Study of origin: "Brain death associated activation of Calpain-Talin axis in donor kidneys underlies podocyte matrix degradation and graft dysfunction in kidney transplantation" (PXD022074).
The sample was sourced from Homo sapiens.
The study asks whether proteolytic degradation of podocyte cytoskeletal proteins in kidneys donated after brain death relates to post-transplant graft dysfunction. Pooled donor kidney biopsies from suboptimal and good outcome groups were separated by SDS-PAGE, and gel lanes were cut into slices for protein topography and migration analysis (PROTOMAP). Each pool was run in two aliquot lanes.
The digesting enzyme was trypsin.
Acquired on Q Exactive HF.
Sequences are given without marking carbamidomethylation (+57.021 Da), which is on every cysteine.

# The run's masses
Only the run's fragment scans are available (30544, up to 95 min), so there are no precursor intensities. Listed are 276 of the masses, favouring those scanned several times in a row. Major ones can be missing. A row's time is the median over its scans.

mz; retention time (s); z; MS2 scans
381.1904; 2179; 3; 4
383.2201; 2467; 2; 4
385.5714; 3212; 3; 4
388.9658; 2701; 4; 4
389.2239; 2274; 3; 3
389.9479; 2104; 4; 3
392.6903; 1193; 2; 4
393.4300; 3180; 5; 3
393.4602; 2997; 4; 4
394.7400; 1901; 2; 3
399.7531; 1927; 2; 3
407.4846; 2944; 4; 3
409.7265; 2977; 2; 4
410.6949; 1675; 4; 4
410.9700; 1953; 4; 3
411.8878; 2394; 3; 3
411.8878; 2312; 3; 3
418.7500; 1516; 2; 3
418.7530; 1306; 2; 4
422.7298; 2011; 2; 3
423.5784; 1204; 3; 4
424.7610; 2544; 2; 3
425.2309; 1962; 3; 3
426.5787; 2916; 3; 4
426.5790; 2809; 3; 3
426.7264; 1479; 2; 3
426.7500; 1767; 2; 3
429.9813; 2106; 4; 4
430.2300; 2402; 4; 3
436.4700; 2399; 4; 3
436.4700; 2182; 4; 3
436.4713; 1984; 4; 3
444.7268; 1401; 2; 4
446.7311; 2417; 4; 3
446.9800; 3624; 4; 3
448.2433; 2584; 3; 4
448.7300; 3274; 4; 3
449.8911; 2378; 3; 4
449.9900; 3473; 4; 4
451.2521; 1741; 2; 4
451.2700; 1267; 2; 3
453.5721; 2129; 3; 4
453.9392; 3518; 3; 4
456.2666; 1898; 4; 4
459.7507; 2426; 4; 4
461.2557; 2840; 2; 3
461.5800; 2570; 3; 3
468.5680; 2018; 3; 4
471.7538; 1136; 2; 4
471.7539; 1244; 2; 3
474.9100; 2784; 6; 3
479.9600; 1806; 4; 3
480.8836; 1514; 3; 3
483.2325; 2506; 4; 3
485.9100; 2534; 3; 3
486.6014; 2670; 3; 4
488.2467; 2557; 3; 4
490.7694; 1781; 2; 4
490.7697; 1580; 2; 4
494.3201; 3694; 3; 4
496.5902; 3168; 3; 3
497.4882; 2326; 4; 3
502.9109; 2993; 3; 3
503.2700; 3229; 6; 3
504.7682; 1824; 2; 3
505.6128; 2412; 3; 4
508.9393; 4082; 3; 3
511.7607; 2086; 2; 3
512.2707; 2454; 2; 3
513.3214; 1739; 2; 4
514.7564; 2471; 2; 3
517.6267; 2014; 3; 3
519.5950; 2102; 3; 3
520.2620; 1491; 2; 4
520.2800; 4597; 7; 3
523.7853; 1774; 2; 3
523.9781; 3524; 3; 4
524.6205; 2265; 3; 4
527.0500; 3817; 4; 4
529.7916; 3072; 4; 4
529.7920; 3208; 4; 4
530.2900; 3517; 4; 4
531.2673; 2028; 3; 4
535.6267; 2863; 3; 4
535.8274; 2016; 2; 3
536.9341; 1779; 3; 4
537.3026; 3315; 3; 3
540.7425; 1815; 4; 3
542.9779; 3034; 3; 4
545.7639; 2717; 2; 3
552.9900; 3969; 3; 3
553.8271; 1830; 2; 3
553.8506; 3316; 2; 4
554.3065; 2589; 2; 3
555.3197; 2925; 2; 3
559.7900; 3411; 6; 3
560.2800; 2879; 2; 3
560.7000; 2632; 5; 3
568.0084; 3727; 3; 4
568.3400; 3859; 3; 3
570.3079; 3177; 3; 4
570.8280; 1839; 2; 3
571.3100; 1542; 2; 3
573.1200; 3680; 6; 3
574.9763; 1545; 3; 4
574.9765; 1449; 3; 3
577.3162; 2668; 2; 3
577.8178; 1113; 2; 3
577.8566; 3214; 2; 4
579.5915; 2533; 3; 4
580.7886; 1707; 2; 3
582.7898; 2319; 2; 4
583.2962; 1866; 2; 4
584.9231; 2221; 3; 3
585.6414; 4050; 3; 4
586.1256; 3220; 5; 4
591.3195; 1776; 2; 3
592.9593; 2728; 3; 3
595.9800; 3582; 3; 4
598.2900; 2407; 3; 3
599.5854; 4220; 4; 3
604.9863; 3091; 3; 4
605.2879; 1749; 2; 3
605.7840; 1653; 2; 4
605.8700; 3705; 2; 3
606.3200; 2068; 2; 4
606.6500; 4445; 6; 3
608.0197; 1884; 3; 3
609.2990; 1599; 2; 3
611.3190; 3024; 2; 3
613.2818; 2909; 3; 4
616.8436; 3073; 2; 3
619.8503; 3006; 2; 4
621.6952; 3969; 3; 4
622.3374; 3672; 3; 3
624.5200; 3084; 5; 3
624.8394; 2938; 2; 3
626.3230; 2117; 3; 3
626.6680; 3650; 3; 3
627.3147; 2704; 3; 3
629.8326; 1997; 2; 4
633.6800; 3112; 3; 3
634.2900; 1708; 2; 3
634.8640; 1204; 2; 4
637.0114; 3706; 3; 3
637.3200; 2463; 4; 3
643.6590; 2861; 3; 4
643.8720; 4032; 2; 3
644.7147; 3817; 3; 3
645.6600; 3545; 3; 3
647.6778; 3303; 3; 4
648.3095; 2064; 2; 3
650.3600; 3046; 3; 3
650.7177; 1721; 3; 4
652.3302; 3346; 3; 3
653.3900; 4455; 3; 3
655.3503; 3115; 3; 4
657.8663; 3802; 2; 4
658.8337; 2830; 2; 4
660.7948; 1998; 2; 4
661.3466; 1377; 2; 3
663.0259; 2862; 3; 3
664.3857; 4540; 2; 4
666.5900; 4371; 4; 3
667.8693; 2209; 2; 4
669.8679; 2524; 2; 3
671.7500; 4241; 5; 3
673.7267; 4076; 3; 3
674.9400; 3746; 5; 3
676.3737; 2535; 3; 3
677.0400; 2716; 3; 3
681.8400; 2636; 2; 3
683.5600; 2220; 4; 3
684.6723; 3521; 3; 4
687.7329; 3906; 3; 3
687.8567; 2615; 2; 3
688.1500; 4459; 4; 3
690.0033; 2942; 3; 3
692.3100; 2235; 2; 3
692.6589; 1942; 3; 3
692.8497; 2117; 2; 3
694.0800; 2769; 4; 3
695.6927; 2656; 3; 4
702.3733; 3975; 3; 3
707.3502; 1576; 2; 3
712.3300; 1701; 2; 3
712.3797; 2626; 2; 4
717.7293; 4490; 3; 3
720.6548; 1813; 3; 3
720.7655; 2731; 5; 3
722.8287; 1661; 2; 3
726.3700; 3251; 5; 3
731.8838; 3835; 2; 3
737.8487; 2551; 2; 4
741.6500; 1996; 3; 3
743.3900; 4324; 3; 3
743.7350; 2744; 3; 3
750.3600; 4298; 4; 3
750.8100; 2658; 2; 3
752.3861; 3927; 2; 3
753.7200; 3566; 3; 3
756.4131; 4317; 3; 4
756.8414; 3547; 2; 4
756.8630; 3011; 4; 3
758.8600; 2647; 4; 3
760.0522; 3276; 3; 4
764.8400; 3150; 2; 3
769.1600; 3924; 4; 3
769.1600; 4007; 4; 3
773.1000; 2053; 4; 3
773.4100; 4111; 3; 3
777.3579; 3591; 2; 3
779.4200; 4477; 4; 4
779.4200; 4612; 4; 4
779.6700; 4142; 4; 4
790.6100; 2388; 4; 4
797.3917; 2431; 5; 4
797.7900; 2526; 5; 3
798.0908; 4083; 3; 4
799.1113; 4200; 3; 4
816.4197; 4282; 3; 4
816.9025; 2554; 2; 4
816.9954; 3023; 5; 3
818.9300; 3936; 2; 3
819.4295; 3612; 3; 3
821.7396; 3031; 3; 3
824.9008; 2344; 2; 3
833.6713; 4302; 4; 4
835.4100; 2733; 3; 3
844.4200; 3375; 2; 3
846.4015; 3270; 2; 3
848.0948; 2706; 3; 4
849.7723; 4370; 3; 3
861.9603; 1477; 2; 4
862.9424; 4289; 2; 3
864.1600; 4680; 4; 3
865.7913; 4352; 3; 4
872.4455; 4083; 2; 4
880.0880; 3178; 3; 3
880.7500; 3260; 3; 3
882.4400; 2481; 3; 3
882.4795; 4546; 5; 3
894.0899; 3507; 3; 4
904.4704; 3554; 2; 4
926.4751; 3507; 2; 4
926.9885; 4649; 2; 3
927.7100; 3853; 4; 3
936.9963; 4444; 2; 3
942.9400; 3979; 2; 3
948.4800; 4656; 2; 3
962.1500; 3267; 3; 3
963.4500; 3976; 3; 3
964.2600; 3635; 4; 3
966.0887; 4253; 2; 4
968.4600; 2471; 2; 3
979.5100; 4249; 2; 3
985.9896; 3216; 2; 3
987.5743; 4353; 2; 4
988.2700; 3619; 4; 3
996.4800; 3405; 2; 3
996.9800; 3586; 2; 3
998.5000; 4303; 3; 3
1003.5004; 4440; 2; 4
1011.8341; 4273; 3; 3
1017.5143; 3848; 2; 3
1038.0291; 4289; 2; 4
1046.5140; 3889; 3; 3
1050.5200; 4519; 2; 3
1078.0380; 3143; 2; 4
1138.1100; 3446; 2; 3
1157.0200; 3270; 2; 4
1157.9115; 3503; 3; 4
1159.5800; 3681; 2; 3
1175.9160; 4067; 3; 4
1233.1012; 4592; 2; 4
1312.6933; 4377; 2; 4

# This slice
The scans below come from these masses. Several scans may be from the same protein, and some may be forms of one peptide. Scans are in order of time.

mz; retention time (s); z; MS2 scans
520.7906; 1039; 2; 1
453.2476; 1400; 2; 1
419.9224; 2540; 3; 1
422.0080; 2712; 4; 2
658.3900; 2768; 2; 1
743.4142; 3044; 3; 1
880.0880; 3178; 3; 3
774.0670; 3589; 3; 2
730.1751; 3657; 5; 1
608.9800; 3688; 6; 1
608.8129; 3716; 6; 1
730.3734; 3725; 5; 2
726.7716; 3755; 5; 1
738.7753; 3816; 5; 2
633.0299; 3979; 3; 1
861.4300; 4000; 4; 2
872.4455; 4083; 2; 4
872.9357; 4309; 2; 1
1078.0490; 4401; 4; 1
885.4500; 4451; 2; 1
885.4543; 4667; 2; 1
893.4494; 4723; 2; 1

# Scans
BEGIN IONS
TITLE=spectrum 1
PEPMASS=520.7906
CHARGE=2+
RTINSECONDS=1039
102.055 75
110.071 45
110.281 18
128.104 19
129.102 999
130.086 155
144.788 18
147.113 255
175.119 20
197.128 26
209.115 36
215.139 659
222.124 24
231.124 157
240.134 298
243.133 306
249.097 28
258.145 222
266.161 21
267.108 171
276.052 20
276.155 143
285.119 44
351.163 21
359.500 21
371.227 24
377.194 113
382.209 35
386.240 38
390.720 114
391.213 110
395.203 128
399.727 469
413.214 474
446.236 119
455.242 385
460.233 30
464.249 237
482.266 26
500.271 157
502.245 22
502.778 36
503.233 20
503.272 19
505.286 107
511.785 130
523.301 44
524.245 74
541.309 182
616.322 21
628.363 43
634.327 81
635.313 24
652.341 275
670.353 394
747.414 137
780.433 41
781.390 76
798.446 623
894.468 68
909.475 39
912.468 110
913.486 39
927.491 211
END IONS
Best hit: LEKEKHEK
Certainty: 99%
Annotated peaks:
- 102.055: immonium E
- 110.071: immonium H
- 129.102: y_1-H2O
- 130.086: y_1-NH3
- 147.113: y_1
- 215.139: a_2
- 243.133: b_2
- 249.097: internal HE-H2O
- 258.145: y_2-H2O
- 266.161: internal KH
- 267.108: internal HE
- 276.155: y_2
- 371.227: b_3
- 386.240: internal KEK
- 390.720: y_6-H2O++
- 391.213: y_6-NH3++
- 395.203: y_3-H2O
- 399.727: y_6++
- 413.214: y_3
- 455.242: y_7-H2O++
- 464.249: y_7++
- 500.271: b_4
- 511.785: precursor-H2O++
- 523.301: y_4-H2O
- 524.245: internal EKHE
- 541.309: y_4
- 628.363: b_5
- 652.341: y_5-H2O
- 670.353: y_5
- 747.414: b_6-H2O
- 780.433: y_6-H2O
- 798.446: y_6
- 894.468: b_7
- 909.475: y_7-H2O
- 927.491: y_7

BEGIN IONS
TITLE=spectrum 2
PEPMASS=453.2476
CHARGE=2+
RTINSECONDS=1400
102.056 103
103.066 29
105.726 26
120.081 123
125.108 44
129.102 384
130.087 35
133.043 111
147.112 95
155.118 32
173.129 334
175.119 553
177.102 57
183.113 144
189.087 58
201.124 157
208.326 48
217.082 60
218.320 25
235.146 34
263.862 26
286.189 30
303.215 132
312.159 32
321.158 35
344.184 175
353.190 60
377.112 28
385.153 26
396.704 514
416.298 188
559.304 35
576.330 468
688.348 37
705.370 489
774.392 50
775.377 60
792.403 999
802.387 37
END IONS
Best hit: LSECLKR
Certainty: 99%
Annotated peaks:
- 102.056: immonium E
- 133.043: immonium C(cam)
- 173.129: a_2
- 175.119: y_1
- 183.113: b_2-H2O
- 189.087: internal SE-CO
- 201.124: b_2
- 217.082: internal SE
- 286.189: y_2-NH3
- 303.215: y_2
- 312.159: b_3-H2O
- 344.184: y_5-H2O++
- 353.190: y_5++
- 377.112: internal SEC
- 396.704: y_6++
- 416.298: y_3
- 559.304: y_4-NH3
- 576.330: y_4
- 688.348: y_5-NH3
- 705.370: y_5
- 774.392: y_6-H2O
- 775.377: y_6-NH3
- 792.403: y_6

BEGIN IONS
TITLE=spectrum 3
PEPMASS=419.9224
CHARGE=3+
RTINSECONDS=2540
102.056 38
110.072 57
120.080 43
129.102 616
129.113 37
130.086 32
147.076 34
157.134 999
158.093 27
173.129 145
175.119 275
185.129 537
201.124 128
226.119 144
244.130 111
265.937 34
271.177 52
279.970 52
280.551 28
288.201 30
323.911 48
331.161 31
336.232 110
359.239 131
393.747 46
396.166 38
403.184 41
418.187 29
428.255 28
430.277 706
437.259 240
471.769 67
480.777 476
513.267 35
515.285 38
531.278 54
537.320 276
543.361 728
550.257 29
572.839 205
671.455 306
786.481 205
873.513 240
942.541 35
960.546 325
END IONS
Best hit: LALSSDKIAALR
Certainty: 99%
Annotated peaks:
- 129.113: immonium R
- 157.134: a_2
- 158.093: y_1-NH3
- 173.129: internal LS-CO
- 175.119: y_1
- 185.129: b_2
- 201.124: internal LS
- 244.130: internal DK
- 271.177: y_2-NH3
- 288.201: y_2
- 331.161: internal SDK
- 336.232: y_6++
- 359.239: y_3
- 393.747: y_7++
- 403.184: internal LSSD
- 428.255: y_8-H2O++
- 430.277: y_4
- 437.259: y_8++
- 471.769: y_9-H2O++
- 480.777: y_9++
- 537.320: y_10++
- 543.361: y_5
- 572.839: y_11++
- 671.455: y_6
- 786.481: y_7
- 873.513: y_8
- 942.541: y_9-H2O
- 960.546: y_9

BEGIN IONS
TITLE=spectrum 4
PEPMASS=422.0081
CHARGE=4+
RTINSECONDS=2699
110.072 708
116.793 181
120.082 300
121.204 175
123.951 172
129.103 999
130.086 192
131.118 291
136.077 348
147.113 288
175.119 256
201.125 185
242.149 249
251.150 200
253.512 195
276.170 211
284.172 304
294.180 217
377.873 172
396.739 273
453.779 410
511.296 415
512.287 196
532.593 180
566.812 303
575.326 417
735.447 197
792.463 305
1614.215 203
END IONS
Best hit: LQKLPAELGPQLLHK
Certainty: 90%
Annotated peaks:
- 110.072: immonium H
- 129.103: y_1-H2O
- 130.086: y_1-NH3
- 147.113: y_1
- 242.149: b_2
- 284.172: y_2
- 396.739: y_7++
- 735.447: y_6
- 792.463: y_7

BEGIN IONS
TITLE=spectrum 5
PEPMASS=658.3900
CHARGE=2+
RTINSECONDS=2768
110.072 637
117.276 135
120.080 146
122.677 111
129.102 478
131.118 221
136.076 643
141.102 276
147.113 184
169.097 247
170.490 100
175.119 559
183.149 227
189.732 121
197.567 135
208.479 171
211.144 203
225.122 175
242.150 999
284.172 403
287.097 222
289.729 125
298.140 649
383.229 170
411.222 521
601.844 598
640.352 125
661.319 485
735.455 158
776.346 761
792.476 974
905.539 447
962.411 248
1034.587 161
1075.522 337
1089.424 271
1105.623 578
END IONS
Relative to scan 4, this peptide measures about 369.24 Da lighter. Recurring here: scan 4's y_1, y_2, y_6 and y_7.
Best hit: LPAELGPQLLHK
Certainty: 99%
Annotated peaks:
- 110.072: immonium H
- 129.102: y_1-H2O
- 147.113: y_1
- 183.149: a_2
- 211.144: b_2
- 284.172: y_2
- 298.140: internal PAE
- 383.229: a_4
- 411.222: b_4
- 601.844: y_11++
- 735.455: y_6
- 792.476: y_7
- 905.539: y_8
- 1034.587: y_9
- 1105.623: y_10

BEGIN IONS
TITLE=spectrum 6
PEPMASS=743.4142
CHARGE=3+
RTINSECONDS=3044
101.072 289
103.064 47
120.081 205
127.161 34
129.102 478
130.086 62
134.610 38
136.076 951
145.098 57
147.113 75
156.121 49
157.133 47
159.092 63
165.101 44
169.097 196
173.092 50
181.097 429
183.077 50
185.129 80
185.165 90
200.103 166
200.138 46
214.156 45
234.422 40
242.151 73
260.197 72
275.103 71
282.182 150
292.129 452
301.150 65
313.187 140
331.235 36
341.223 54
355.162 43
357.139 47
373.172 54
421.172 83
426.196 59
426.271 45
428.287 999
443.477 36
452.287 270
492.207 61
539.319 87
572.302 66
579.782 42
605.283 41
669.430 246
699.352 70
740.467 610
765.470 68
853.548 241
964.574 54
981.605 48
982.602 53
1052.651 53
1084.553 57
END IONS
Best hit: YQEALAKGDVTAQIALQPALK
Certainty: 99%
Annotated peaks:
- 101.072: immonium Q
- 129.102: y_1-H2O
- 130.086: y_1-NH3
- 136.076: immonium Y
- 145.098: internal TA-CO
- 147.113: y_1
- 157.133: internal AL-CO
- 169.097: internal PA
- 173.092: internal TA
- 185.129: internal AL
- 200.103: internal AQ
- 200.138: internal AK
- 214.156: internal QI-CO
- 242.151: internal QI
- 260.197: y_2
- 275.103: b_2-NH3
- 282.182: internal PAL
- 292.129: b_2
- 301.150: internal KGD
- 313.187: internal AQI
- 331.235: y_3
- 373.172: internal GDVT
- 421.172: b_3
- 426.271: internal QIAL
- 428.287: y_4
- 492.207: b_4
- 539.319: y_5-NH3
- 669.430: y_6
- 740.467: y_7
- 853.548: y_8
- 964.574: y_9-NH3
- 981.605: y_9
- 982.602: y_9 iso1
- 1052.651: y_10

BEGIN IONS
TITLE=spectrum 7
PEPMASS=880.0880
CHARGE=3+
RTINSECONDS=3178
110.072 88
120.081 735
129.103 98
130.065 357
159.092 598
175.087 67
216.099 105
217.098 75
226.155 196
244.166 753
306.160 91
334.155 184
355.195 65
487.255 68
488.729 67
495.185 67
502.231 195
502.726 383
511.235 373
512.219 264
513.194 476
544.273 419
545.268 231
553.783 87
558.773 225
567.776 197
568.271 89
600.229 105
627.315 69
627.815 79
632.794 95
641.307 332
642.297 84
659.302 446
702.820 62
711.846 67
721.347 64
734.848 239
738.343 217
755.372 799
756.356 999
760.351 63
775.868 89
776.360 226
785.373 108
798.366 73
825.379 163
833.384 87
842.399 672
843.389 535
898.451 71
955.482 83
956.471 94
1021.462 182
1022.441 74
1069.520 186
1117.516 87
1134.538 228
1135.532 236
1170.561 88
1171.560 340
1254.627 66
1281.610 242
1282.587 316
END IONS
Best hit: FNGGGHINHSIFWTNLSPN(+0.98)GGGEPK
Certainty: 80%
Annotated peaks:
- 110.072: immonium H
- 120.081: immonium F
- 129.103: y_1-H2O
- 159.092: immonium W
- 216.099: internal TN
- 226.155: y_2-H2O
- 244.166: y_2
- 306.160: internal FW-CO
- 334.155: internal FW
- 355.195: y_3-H2O
- 487.255: y_5
- 502.231: b_10-H2O++
- 502.726: b_10-NH3++
- 511.235: b_10++
- 513.194: internal PN(+0.98)GGGE
- 544.273: y_6
- 558.773: b_11-H2O++
- 567.776: b_11++
- 632.794: b_12-NH3++
- 641.307: b_12++
- 659.302: y_7
- 738.343: y_8-H2O
- 756.356: y_8
- 775.868: b_14-H2O++
- 776.360: b_14-NH3++
- 825.379: y_9-H2O
- 833.384: b_15-NH3++
- 843.389: y_9
- 956.471: y_10
- 1021.462: b_10
- 1117.516: b_11-NH3
- 1134.538: b_11
- 1135.532: b_11 iso1
- 1171.560: y_12
- 1281.610: b_12

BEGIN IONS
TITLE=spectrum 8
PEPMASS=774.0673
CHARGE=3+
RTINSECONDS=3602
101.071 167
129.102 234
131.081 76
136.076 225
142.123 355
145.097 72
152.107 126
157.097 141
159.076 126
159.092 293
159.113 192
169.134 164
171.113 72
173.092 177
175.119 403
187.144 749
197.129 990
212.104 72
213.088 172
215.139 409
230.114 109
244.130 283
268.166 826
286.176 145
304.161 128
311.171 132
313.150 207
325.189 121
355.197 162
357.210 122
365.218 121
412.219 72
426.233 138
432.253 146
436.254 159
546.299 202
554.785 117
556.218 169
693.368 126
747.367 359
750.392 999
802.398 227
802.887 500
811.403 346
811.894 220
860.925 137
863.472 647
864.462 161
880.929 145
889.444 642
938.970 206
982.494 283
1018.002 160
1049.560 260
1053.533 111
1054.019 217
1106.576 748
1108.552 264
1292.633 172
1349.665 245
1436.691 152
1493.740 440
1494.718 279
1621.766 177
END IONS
Best hit: LTAASVGVQGSGWGWLGFNKER
Certainty: 99%
Annotated peaks:
- 101.071: immonium Q
- 129.102: internal VG-CO
- 131.081: internal AS-CO
- 145.097: internal TA-CO
- 157.097: internal VG
- 159.076: internal AS
- 159.092: immonium W
- 171.113: internal LG
- 173.092: internal TA
- 175.119: y_1
- 187.144: a_2
- 197.129: b_2-H2O
- 212.104: internal AAS-H2O
- 215.139: b_2
- 230.114: internal AAS
- 244.130: internal TAA
- 268.166: b_3-H2O
- 286.176: b_3
- 304.161: y_2
- 357.210: b_4
- 426.233: b_5-H2O
- 432.253: y_3
- 546.299: y_4
- 693.368: y_5
- 747.367: y_13++
- 750.392: y_6
- 802.398: y_14-H2O++
- 802.887: y_14-NH3++
- 811.403: y_14++
- 860.925: y_15++
- 863.472: y_7
- 880.929: y_16-NH3++
- 889.444: y_16++
- 938.970: y_17++
- 982.494: y_18++
- 1018.002: y_19++
- 1049.560: y_8
- 1053.533: y_20++
- 1106.576: y_9
- 1292.633: y_10
- 1349.665: y_11
- 1436.691: y_12
- 1493.740: y_13
- 1621.766: y_14

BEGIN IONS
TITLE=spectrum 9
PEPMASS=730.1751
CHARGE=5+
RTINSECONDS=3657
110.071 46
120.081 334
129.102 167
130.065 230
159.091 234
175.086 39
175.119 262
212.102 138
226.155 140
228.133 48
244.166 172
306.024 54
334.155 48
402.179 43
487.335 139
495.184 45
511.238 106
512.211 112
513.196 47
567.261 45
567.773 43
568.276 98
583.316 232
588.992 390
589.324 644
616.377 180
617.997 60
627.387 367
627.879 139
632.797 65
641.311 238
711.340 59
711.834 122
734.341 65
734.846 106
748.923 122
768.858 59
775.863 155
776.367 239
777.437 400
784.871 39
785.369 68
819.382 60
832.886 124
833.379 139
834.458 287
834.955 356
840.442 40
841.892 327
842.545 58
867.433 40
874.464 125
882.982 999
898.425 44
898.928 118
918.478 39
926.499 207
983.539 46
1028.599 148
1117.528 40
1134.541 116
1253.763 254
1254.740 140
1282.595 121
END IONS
Best hit: FNGGGHINHSIFWTNLSPNGGGEPKGELLEAIKR
Certainty: 99%
Annotated peaks:
- 110.071: immonium H
- 120.081: immonium F
- 159.091: immonium W
- 175.119: y_1
- 212.102: internal PN
- 226.155: internal PK
- 228.133: internal IN
- 334.155: internal FW
- 402.179: internal WTN
- 487.335: y_4
- 511.238: b_10++
- 512.211: internal PNGGGE
- 567.773: b_11++
- 588.992: y_17+++
- 589.324: y_17+++ iso1
- 616.377: y_5
- 617.997: y_18+++
- 627.387: y_11++
- 632.797: b_12-NH3++
- 641.311: b_12++
- 734.341: b_13++
- 734.846: b_13++ iso1
- 748.923: y_14++
- 775.863: b_14-H2O++
- 776.367: b_14-NH3++
- 777.437: y_15++
- 784.871: b_14++
- 785.369: b_14++ iso1
- 832.886: b_15-H2O++
- 833.379: b_15-NH3++
- 834.458: y_16++
- 834.955: y_16++ iso1
- 841.892: b_15++
- 842.545: y_7
- 874.464: y_17-NH3++
- 882.982: y_17++
- 898.425: b_16++
- 926.499: y_18++
- 1028.599: y_9
- 1117.528: b_11-NH3
- 1134.541: b_11
- 1253.763: y_11

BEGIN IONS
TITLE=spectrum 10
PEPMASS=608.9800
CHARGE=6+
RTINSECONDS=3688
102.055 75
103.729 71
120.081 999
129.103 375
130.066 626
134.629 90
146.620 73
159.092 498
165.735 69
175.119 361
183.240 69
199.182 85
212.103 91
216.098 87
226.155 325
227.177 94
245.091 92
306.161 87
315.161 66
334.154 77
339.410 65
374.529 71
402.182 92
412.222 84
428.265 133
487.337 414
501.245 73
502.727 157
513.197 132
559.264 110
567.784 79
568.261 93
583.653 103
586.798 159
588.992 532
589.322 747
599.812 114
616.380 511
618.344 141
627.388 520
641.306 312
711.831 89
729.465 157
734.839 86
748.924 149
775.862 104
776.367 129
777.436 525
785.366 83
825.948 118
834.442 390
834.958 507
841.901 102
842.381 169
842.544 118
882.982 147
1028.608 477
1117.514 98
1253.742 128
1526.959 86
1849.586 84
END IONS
Best hit: FN(+0.98)GGGHINHSIFWTNLSPNGGGEPKGELLEAIKR via the M+1 peak
Certainty: 65%
Lower-ranked matches: FNGGGHIN(+0.98)HSIFWTNLSPNGGGEPKGELLEAIKR via the M+1 peak [15%]; FNGGGHINHSIFWTN(+0.98)LSPNGGGEPKGELLEAIKR via the M+1 peak [10%]
Annotated peaks under the best match:
- 102.055: immonium E
- 120.081: immonium F
- 159.092: immonium W
- 175.119: y_1
- 199.182: internal LL-CO
- 212.103: internal PN
- 216.098: internal TN
- 226.155: internal PK
- 227.177: internal LL
- 245.091: b_2-H2O
- 306.161: internal FW-CO
- 334.154: internal FW
- 412.222: internal NLSP
- 487.337: y_4
- 502.727: b_10-H2O++
- 559.264: b_11-H2O++
- 568.261: b_11++
- 588.992: y_17+++
- 589.322: y_17+++ iso1
- 616.380: y_5
- 627.388: y_11++
- 729.465: y_6
- 734.839: b_13++
- 748.924: y_14++
- 776.367: b_14-H2O++
- 777.436: y_15++
- 785.366: b_14++
- 825.948: y_16-NH3++
- 842.381: b_15++
- 842.544: y_7
- 882.982: y_17++
- 1028.608: y_9
- 1117.514: b_11-H2O
- 1253.742: y_11

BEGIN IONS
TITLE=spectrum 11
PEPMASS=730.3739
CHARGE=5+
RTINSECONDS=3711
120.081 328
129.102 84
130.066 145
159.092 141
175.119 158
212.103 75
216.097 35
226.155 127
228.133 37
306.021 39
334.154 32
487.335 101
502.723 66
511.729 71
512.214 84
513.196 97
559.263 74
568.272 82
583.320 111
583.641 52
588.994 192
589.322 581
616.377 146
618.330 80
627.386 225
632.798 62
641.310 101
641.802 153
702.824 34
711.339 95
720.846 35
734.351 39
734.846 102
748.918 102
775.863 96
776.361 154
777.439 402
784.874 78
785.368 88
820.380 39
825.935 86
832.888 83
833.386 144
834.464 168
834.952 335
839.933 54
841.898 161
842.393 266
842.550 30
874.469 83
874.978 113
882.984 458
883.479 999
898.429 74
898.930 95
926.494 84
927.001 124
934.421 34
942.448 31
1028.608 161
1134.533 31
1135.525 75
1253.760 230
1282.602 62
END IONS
Compared with scan 9, this peptide measures about 0.99 Da heavier. The peaks in common include that scan's y_11, y_11++, y_14++, y_15++, y_16++, y_17++, y_17+++ and y_18++. Shifted by that mass, divided by the ion's charge: that scan's b_10++ to 511.729, b_11 to 1135.525, b_11++ to 568.272, b_12++ to 641.802, b_13++ to 734.846.
Best hit: FN(+0.98)GGGHINHSIFWTNLSPNGGGEPKGELLEAIKR
Certainty: 90%
Lower-ranked matches: FNGGGHIN(+0.98)HSIFWTNLSPNGGGEPKGELLEAIKR [5%]
Localization is not certain.
Annotated peaks under the best match:
- 120.081: immonium F
- 159.092: immonium W
- 175.119: y_1
- 212.103: internal PN
- 216.097: internal TN
- 226.155: internal PK
- 228.133: internal IN
- 334.154: internal FW
- 487.335: y_4
- 502.723: b_10-H2O++
- 511.729: b_10++
- 512.214: internal PNGGGE
- 559.263: b_11-H2O++
- 568.272: b_11++
- 588.994: y_17+++
- 616.377: y_5
- 627.386: y_11++
- 632.798: b_12-H2O++
- 641.802: b_12++
- 734.846: b_13++
- 748.918: y_14++
- 776.361: b_14-H2O++
- 777.439: y_15++
- 785.368: b_14++
- 825.935: y_16-NH3++
- 833.386: b_15-H2O++
- 834.464: y_16++
- 842.393: b_15++
- 842.550: y_7
- 874.469: y_17-NH3++
- 874.978: y_17-NH3++ iso1
- 882.984: y_17++
- 898.930: b_16++
- 926.494: y_18++
- 927.001: y_18++ iso1
- 942.448: b_17++
- 1028.608: y_9
- 1135.525: b_11
- 1253.760: y_11
- 1282.602: b_12

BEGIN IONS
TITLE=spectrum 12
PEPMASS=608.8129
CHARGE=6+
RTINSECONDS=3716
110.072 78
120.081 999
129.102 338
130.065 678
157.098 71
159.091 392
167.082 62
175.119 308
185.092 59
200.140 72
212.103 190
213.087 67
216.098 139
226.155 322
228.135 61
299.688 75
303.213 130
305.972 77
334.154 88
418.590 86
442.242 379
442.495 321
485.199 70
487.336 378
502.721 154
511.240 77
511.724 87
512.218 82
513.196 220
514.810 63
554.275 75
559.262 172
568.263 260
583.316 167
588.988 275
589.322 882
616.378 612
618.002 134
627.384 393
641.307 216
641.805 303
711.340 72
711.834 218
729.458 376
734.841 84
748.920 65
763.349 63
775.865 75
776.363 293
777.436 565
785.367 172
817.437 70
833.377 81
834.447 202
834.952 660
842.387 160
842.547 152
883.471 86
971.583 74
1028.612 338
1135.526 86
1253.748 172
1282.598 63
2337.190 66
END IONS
The same neutral mass as scan 11, in a different charge state and at about the same time. Shared peaks include that scan's y_7, y_9, y_11, y_11++, y_14++, y_15++, y_16++ and y_17+++.
Best hit: FN(+0.98)GGGHINHSIFWTNLSPNGGGEPKGELLEAIKR
Certainty: 90%
Lower-ranked matches: FNGGGHIN(+0.98)HSIFWTNLSPNGGGEPKGELLEAIKR [5%]
Localization is not certain.
Annotated peaks under the best match:
- 110.072: immonium H
- 120.081: immonium F
- 157.098: internal SP-CO
- 159.091: immonium W
- 167.082: internal SP-H2O
- 175.119: y_1
- 185.092: internal SP
- 200.140: y_3-NH3++
- 212.103: internal PN
- 216.098: internal TN
- 226.155: internal PK
- 228.135: internal IN
- 299.688: y_5-H2O++
- 303.213: y_2
- 334.154: internal FW
- 418.590: y_11+++
- 487.336: y_4
- 502.721: b_10-H2O++
- 511.724: b_10++
- 514.810: y_9++
- 559.262: b_11-H2O++
- 568.263: b_11++
- 588.988: y_17+++
- 616.378: y_5
- 618.002: y_18+++
- 627.384: y_11++
- 641.805: b_12++
- 729.458: y_6
- 734.841: b_13++
- 748.920: y_14++
- 776.363: b_14-H2O++
- 777.436: y_15++
- 785.367: b_14++
- 833.377: b_15-H2O++
- 834.447: y_16++
- 842.387: b_15++
- 842.547: y_7
- 971.583: y_8
- 1028.612: y_9
- 1135.526: b_11
- 1253.748: y_11
- 1282.598: b_12

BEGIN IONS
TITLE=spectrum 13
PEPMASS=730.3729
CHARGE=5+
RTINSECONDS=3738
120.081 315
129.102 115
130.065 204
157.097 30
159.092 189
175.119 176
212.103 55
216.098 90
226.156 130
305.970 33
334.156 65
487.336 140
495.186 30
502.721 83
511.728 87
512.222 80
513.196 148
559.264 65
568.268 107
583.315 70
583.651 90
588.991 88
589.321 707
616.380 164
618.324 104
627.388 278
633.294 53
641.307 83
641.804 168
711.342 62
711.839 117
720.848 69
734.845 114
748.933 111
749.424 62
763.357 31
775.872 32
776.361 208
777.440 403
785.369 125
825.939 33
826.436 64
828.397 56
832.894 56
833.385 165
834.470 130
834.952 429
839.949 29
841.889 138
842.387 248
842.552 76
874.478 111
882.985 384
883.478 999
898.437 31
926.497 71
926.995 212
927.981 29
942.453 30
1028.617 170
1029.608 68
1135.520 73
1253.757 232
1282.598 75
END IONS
The same precursor as scan 11 and at about the same time. Shared peaks include scan 11's y_11, y_11++, y_14++, y_15++, y_16++, y_17++, y_17+++ and y_18++.
Best hit: FN(+0.98)GGGHINHSIFWTNLSPNGGGEPKGELLEAIKR
Certainty: 90%
Lower-ranked matches: FNGGGHIN(+0.98)HSIFWTNLSPNGGGEPKGELLEAIKR [5%]
Localization is not certain.
Annotated peaks under the best match:
- 120.081: immonium F
- 159.092: immonium W
- 175.119: y_1
- 212.103: internal PN
- 216.098: internal TN
- 226.156: internal PK
- 334.156: internal FW
- 487.336: y_4
- 502.721: b_10-H2O++
- 511.728: b_10++
- 559.264: b_11-H2O++
- 568.268: b_11++
- 588.991: y_17+++
- 616.380: y_5
- 627.388: y_11++
- 633.294: b_12-NH3++
- 641.804: b_12++
- 734.845: b_13++
- 748.933: y_14++
- 776.361: b_14-H2O++
- 777.440: y_15++
- 785.369: b_14++
- 825.939: y_16-NH3++
- 826.436: y_16-NH3++ iso1
- 833.385: b_15-H2O++
- 834.470: y_16++
- 842.387: b_15++
- 842.552: y_7
- 874.478: y_17-NH3++
- 882.985: y_17++
- 926.497: y_18++
- 942.453: b_17++
- 1028.617: y_9
- 1135.520: b_11
- 1253.757: y_11
- 1282.598: b_12

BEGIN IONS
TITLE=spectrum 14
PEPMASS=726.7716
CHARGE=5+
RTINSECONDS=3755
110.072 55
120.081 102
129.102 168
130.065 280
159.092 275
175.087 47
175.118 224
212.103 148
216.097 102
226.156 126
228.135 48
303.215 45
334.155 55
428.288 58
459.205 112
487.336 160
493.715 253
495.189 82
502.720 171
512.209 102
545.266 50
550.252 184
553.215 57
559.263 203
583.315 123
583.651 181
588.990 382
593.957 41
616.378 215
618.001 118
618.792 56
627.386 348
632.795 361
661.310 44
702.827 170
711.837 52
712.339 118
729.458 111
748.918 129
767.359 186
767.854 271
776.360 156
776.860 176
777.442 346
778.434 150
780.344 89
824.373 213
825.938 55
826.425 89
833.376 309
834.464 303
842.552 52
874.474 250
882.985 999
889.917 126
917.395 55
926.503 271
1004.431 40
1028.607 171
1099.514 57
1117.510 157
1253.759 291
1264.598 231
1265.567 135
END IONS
Against scan 9, this peptide measures about 17.02 Da lighter. Shared peaks include that scan's y_11++, y_14++, y_15++, y_16++, y_17++, y_17+++, y_18++ and y_18+++. Shifted by that mass, divided by the ion's charge: scan 9's b_10++ to 502.720, b_11 to 1117.510, b_11++ to 559.263, b_12++ to 632.795, b_14++ to 776.360.
Best hit: FN(-17.03)GGGHINHSIFWTNLSPNGGGEPKGELLEAIKR
Certainty: 55%
Lower-ranked matches: FNGGGHIN(-17.03)HSIFWTNLSPNGGGEPKGELLEAIKR [15%]
Localization is not certain.
Annotated peaks under the best match:
- 110.072: immonium H
- 120.081: immonium F
- 159.092: immonium W
- 175.118: y_1
- 212.103: internal PN
- 216.097: internal TN
- 226.156: internal PK
- 228.135: internal IN
- 303.215: y_2
- 334.155: internal FW
- 459.205: b_9++
- 487.336: y_4
- 493.715: b_10-H2O++
- 502.720: b_10++
- 512.209: internal PNGGGE
- 550.252: b_11-H2O++
- 553.215: b_6
- 559.263: b_11++
- 588.990: y_17+++
- 616.378: y_5
- 618.001: y_18+++
- 627.386: y_11++
- 632.795: b_12++
- 729.458: y_6
- 748.918: y_14++
- 767.359: b_14-H2O++
- 767.854: b_14-NH3++
- 776.360: b_14++
- 776.860: b_14++ iso1
- 777.442: y_15++
- 780.344: b_8
- 824.373: b_15-H2O++
- 825.938: y_16-NH3++
- 833.376: b_15++
- 834.464: y_16++
- 842.552: y_7
- 874.474: y_17-NH3++
- 882.985: y_17++
- 889.917: b_16++
- 917.395: b_9
- 926.503: y_18++
- 1004.431: b_10
- 1028.607: y_9
- 1099.514: b_11-H2O
- 1117.510: b_11
- 1253.759: y_11
- 1264.598: b_12

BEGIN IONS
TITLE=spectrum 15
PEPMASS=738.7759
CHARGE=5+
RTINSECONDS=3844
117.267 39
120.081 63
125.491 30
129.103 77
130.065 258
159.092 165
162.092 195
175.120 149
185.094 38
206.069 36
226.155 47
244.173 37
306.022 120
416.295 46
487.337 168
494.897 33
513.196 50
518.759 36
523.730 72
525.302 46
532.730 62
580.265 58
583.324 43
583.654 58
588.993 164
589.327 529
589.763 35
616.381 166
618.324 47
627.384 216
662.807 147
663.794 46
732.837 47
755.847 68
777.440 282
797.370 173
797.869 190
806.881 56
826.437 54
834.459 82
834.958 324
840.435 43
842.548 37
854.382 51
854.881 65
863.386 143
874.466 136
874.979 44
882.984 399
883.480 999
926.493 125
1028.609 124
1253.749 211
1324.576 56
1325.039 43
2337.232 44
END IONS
Best hit: no reliable match

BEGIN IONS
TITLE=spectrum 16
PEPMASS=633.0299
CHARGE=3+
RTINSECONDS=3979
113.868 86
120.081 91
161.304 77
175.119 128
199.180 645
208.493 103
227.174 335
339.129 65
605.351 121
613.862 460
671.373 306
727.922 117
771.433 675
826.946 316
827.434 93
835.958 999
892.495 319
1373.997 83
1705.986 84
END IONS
Best hit: LLESLDQLELRVEALR
Certainty: 90%
Annotated peaks:
- 175.119: y_1
- 199.180: a_2
- 227.174: b_2
- 605.351: y_10-NH3++
- 613.862: y_10++
- 727.922: y_12++
- 771.433: y_13++
- 826.946: y_14-H2O++
- 827.434: y_14-NH3++
- 835.958: y_14++
- 892.495: y_15++

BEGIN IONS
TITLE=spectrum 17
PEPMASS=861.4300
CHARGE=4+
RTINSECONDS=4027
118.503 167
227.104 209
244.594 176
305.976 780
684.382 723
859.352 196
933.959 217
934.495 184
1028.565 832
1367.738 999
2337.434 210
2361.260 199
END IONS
Best hit: TPHCFLTDQGAAQFAAAMGVPEIPGEKLVTER via the M+1 peak
Certainty: 55%
Annotated peaks:
- 227.104: internal PE
- 684.382: y_12++
- 934.495: y_18++
- 1028.565: y_9
- 1367.738: y_12

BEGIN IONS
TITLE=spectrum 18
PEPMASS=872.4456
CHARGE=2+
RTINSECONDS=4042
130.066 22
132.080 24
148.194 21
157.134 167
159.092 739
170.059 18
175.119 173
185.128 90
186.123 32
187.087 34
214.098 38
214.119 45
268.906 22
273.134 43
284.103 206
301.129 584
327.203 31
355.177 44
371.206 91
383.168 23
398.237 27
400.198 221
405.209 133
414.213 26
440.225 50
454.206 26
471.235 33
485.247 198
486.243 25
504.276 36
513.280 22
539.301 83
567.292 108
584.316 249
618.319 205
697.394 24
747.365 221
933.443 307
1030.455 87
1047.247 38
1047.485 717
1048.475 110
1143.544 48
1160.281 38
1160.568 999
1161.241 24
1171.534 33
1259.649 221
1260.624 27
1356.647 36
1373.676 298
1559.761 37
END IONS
Best hit: AIWNVINWENVTER
Certainty: 99%
Annotated peaks:
- 157.134: a_2
- 159.092: immonium W
- 175.119: y_1
- 185.128: b_2
- 186.123: internal NV-CO
- 214.119: internal NV
- 273.134: internal WN-CO
- 301.129: internal WN
- 327.203: internal NVI
- 371.206: b_3
- 400.198: internal WNV
- 405.209: y_3
- 414.213: internal IWN
- 485.247: b_4
- 504.276: y_4
- 513.280: internal IWNV
- 567.292: b_5-NH3
- 584.316: b_5
- 618.319: y_5
- 697.394: b_6
- 747.365: y_6
- 933.443: y_7
- 1030.455: y_8-NH3
- 1047.485: y_8
- 1143.544: y_9-NH3
- 1160.568: y_9
- 1259.649: y_10
- 1356.647: y_11-NH3
- 1373.676: y_11
- 1559.761: y_12

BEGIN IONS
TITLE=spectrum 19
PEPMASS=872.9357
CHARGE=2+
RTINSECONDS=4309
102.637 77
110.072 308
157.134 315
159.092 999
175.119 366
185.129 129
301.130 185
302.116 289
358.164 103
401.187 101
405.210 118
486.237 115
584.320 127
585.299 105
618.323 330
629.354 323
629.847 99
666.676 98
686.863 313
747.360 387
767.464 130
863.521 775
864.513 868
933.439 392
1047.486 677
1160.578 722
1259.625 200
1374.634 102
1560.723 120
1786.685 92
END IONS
Relative to scan 18, this peptide measures about 0.98 Da heavier. Recurring here: that scan's y_1, y_3, y_5, y_6, y_7, y_8, y_9 and y_10. Moved by the same mass: scan 18's b_4 to 486.237, b_5 to 585.299, y_12 to 1560.723.
Best hit: AIWN(+0.98)VINWENVTER
Certainty: 95%
Annotated peaks:
- 157.134: a_2
- 159.092: immonium W
- 175.119: y_1
- 185.129: b_2
- 301.130: internal NW
- 302.116: internal WN(+0.98)
- 405.210: y_3
- 486.237: b_4
- 585.299: b_5
- 618.323: y_5
- 747.360: y_6
- 933.439: y_7
- 1047.486: y_8
- 1160.578: y_9
- 1259.625: y_10
- 1560.723: y_12

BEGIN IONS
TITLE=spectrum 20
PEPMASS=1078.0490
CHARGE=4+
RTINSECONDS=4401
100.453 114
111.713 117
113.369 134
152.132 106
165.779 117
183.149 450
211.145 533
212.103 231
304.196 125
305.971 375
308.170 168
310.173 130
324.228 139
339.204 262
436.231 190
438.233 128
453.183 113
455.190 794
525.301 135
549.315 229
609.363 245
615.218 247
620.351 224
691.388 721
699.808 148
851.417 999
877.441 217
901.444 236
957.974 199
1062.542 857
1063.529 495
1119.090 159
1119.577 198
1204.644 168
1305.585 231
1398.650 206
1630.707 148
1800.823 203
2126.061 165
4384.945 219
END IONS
Best hit: GHLQIAACPNQDPLQGTTGLIPLLGIDVW(+15.99)EHAYYLQYK
Certainty: 30%
Annotated peaks:
- 183.149: internal PL-CO
- 211.145: internal PL
- 212.103: internal PN
- 308.170: b_3
- 310.173: y_2
- 324.228: internal LIP
- 339.204: internal PLQ
- 436.231: b_4
- 438.233: y_3
- 455.190: internal PNQD
- 549.315: b_5
- 609.363: internal PLLGID
- 620.351: b_6
- 691.388: b_7
- 851.417: b_8
- 877.441: y_6
- 901.444: b_17++
- 1062.542: y_17++
- 1119.090: y_18++
- 1305.585: b_12
- 1398.650: y_10-H2O
- 1800.823: y_14

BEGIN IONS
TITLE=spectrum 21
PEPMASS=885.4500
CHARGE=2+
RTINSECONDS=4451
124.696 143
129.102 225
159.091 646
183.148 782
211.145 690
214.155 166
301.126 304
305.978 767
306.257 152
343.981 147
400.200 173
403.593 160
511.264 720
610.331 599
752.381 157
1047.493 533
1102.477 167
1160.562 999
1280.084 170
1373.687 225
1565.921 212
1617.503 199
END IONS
Best hit: (+26.02)-AIWNVINWENVTER
Certainty: 40%
Annotated peaks:
- 159.091: immonium W
- 183.148: a_2
- 211.145: b_2
- 400.200: internal WNV
- 511.264: b_4
- 610.331: b_5
- 1047.493: y_8
- 1160.562: y_9
- 1373.687: y_11

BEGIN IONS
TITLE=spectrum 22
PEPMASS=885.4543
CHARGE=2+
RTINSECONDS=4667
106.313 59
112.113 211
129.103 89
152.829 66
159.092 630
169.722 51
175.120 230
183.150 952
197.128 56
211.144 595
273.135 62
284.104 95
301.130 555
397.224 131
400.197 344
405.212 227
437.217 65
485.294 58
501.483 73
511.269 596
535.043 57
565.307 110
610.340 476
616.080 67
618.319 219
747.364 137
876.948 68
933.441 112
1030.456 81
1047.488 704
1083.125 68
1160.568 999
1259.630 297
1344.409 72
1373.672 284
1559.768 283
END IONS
Compared with scan 18, the neutral mass is about 26.02 Da heavier. Shared peaks include scan 18's y_5, y_6, y_7, y_8, y_9, y_10, y_11 and y_12. Moved by the same mass: that scan's b_2 to 211.144, b_3 to 397.224, b_4 to 511.269, b_5 to 610.340.
Best hit: (+26.02)-AIWNVINWENVTER
Certainty: 85%
Annotated peaks:
- 159.092: immonium W
- 175.120: y_1
- 183.150: a_2
- 211.144: b_2
- 273.135: internal WN-CO
- 301.130: internal WN
- 397.224: b_3
- 400.197: internal WNV
- 405.212: y_3
- 511.269: b_4
- 610.340: b_5
- 618.319: y_5
- 747.364: y_6
- 876.948: precursor-NH3++
- 933.441: y_7
- 1030.456: y_8-NH3
- 1047.488: y_8
- 1160.568: y_9
- 1259.630: y_10
- 1373.672: y_11
- 1559.768: y_12

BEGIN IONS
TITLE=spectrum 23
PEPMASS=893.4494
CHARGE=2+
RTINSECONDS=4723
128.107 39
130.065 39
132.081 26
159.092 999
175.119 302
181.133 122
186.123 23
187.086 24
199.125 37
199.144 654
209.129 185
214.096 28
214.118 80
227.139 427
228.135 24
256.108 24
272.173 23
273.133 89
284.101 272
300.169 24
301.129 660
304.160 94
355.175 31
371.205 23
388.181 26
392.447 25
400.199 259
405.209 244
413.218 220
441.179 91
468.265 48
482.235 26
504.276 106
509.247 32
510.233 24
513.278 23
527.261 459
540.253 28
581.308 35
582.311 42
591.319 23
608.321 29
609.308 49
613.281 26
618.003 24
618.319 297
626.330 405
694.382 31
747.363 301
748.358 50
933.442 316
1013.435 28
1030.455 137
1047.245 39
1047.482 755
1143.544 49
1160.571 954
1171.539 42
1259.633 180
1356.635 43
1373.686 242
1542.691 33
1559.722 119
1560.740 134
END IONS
Compared with scan 18, the neutral mass is about 42.01 Da heavier. The peaks in common include that scan's y_4, y_5, y_6, y_7, y_8, y_9, y_10 and y_11. Moved by the same mass: that scan's b_2 to 227.139, b_3 to 413.218, b_4 to 527.261, b_5 to 626.330.
Best hit: (+42.01)-AIWNVINWENVTER
Certainty: 80%
Annotated peaks:
- 159.092: immonium W
- 175.119: y_1
- 186.123: internal NV-CO
- 199.144: a_2
- 209.129: b_2-H2O
- 214.118: internal NV
- 227.139: b_2
- 228.135: internal IN
- 272.173: internal IW-CO
- 273.133: internal WN-CO
- 300.169: internal IW
- 301.129: internal WN
- 304.160: y_2
- 388.181: y_3-NH3
- 400.199: internal WNV
- 405.209: y_3
- 413.218: b_3
- 504.276: y_4
- 509.247: b_4-H2O
- 510.233: b_4-NH3
- 513.278: internal IWNV
- 527.261: b_4
- 608.321: b_5-H2O
- 609.308: b_5-NH3
- 618.319: y_5
- 626.330: b_5
- 747.363: y_6
- 933.442: y_7
- 1030.455: y_8-NH3
- 1047.482: y_8
- 1143.544: y_9-NH3
- 1160.571: y_9
- 1259.633: y_10
- 1373.686: y_11

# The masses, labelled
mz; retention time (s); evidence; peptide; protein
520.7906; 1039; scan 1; LEKEKHEK; ASRGL1
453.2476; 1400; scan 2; LSECLKR; BAX
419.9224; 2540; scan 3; LALSSDKIAALR; COMMD8
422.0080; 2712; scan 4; LQKLPAELGPQLLHK; COMMD8
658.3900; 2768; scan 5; LPAELGPQLLHK; COMMD8
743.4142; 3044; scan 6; YQEALAKGDVTAQIALQPALK; SOD2
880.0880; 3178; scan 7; FNGGGHINHSIFWTNLSPN(+0.98)GGGEPK (uncertain); SOD2, if the peptide is right
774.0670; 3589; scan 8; LTAASVGVQGSGWGWLGFNKER; SOD2
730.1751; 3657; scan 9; FNGGGHINHSIFWTNLSPNGGGEPKGELLEAIKR; SOD2
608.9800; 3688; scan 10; FN(+0.98)GGGHINHSIFWTNLSPNGGGEPKGELLEAIKR via the M+1 peak (uncertain); SOD2
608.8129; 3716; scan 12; FN(+0.98)GGGHINHSIFWTNLSPNGGGEPKGELLEAIKR (site uncertain); SOD2
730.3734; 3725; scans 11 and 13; FN(+0.98)GGGHINHSIFWTNLSPNGGGEPKGELLEAIKR (site uncertain); SOD2
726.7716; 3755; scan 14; FN(-17.03)GGGHINHSIFWTNLSPNGGGEPKGELLEAIKR (uncertain); SOD2, if the peptide is right
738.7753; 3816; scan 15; unknown; -
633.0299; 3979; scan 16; LLESLDQLELRVEALR; BAG2
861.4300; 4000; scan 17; TPHCFLTDQGAAQFAAAMGVPEIPGEKLVTER via the M+1 peak (uncertain); ASRGL1, if the peptide is right
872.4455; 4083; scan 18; AIWNVINWENVTER; SOD2
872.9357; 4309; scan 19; AIWN(+0.98)VINWENVTER; SOD2
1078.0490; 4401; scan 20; GHLQIAACPNQDPLQGTTGLIPLLGIDVW(+15.99)EHAYYLQYK (only a guess); SOD2, if the peptide is right
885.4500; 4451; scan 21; (+26.02)-AIWNVINWENVTER (only a guess); SOD2, if the peptide is right
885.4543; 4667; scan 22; (+26.02)-AIWNVINWENVTER; SOD2
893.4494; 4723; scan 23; (+42.01)-AIWNVINWENVTER (uncertain); SOD2, if the peptide is right

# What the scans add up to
- Scans 3, 4 and 5: 3 peptides of COMM domain-containing protein 8 (COMMD8, Q9NX08). These scans cover residues 12-26 and 126-137 of its 183 residues.
- Scans 6, 8, 9, 10, 11, 12, 13, 18, 19 and 22: 4 peptides of Superoxide dismutase [Mn], mitochondrial (SOD2, P04179). These scans cover residues 69-123, 135-156 and 203-216 of its 222 residues. Scans 7, 14, 20, 21 and 23 may belong here too.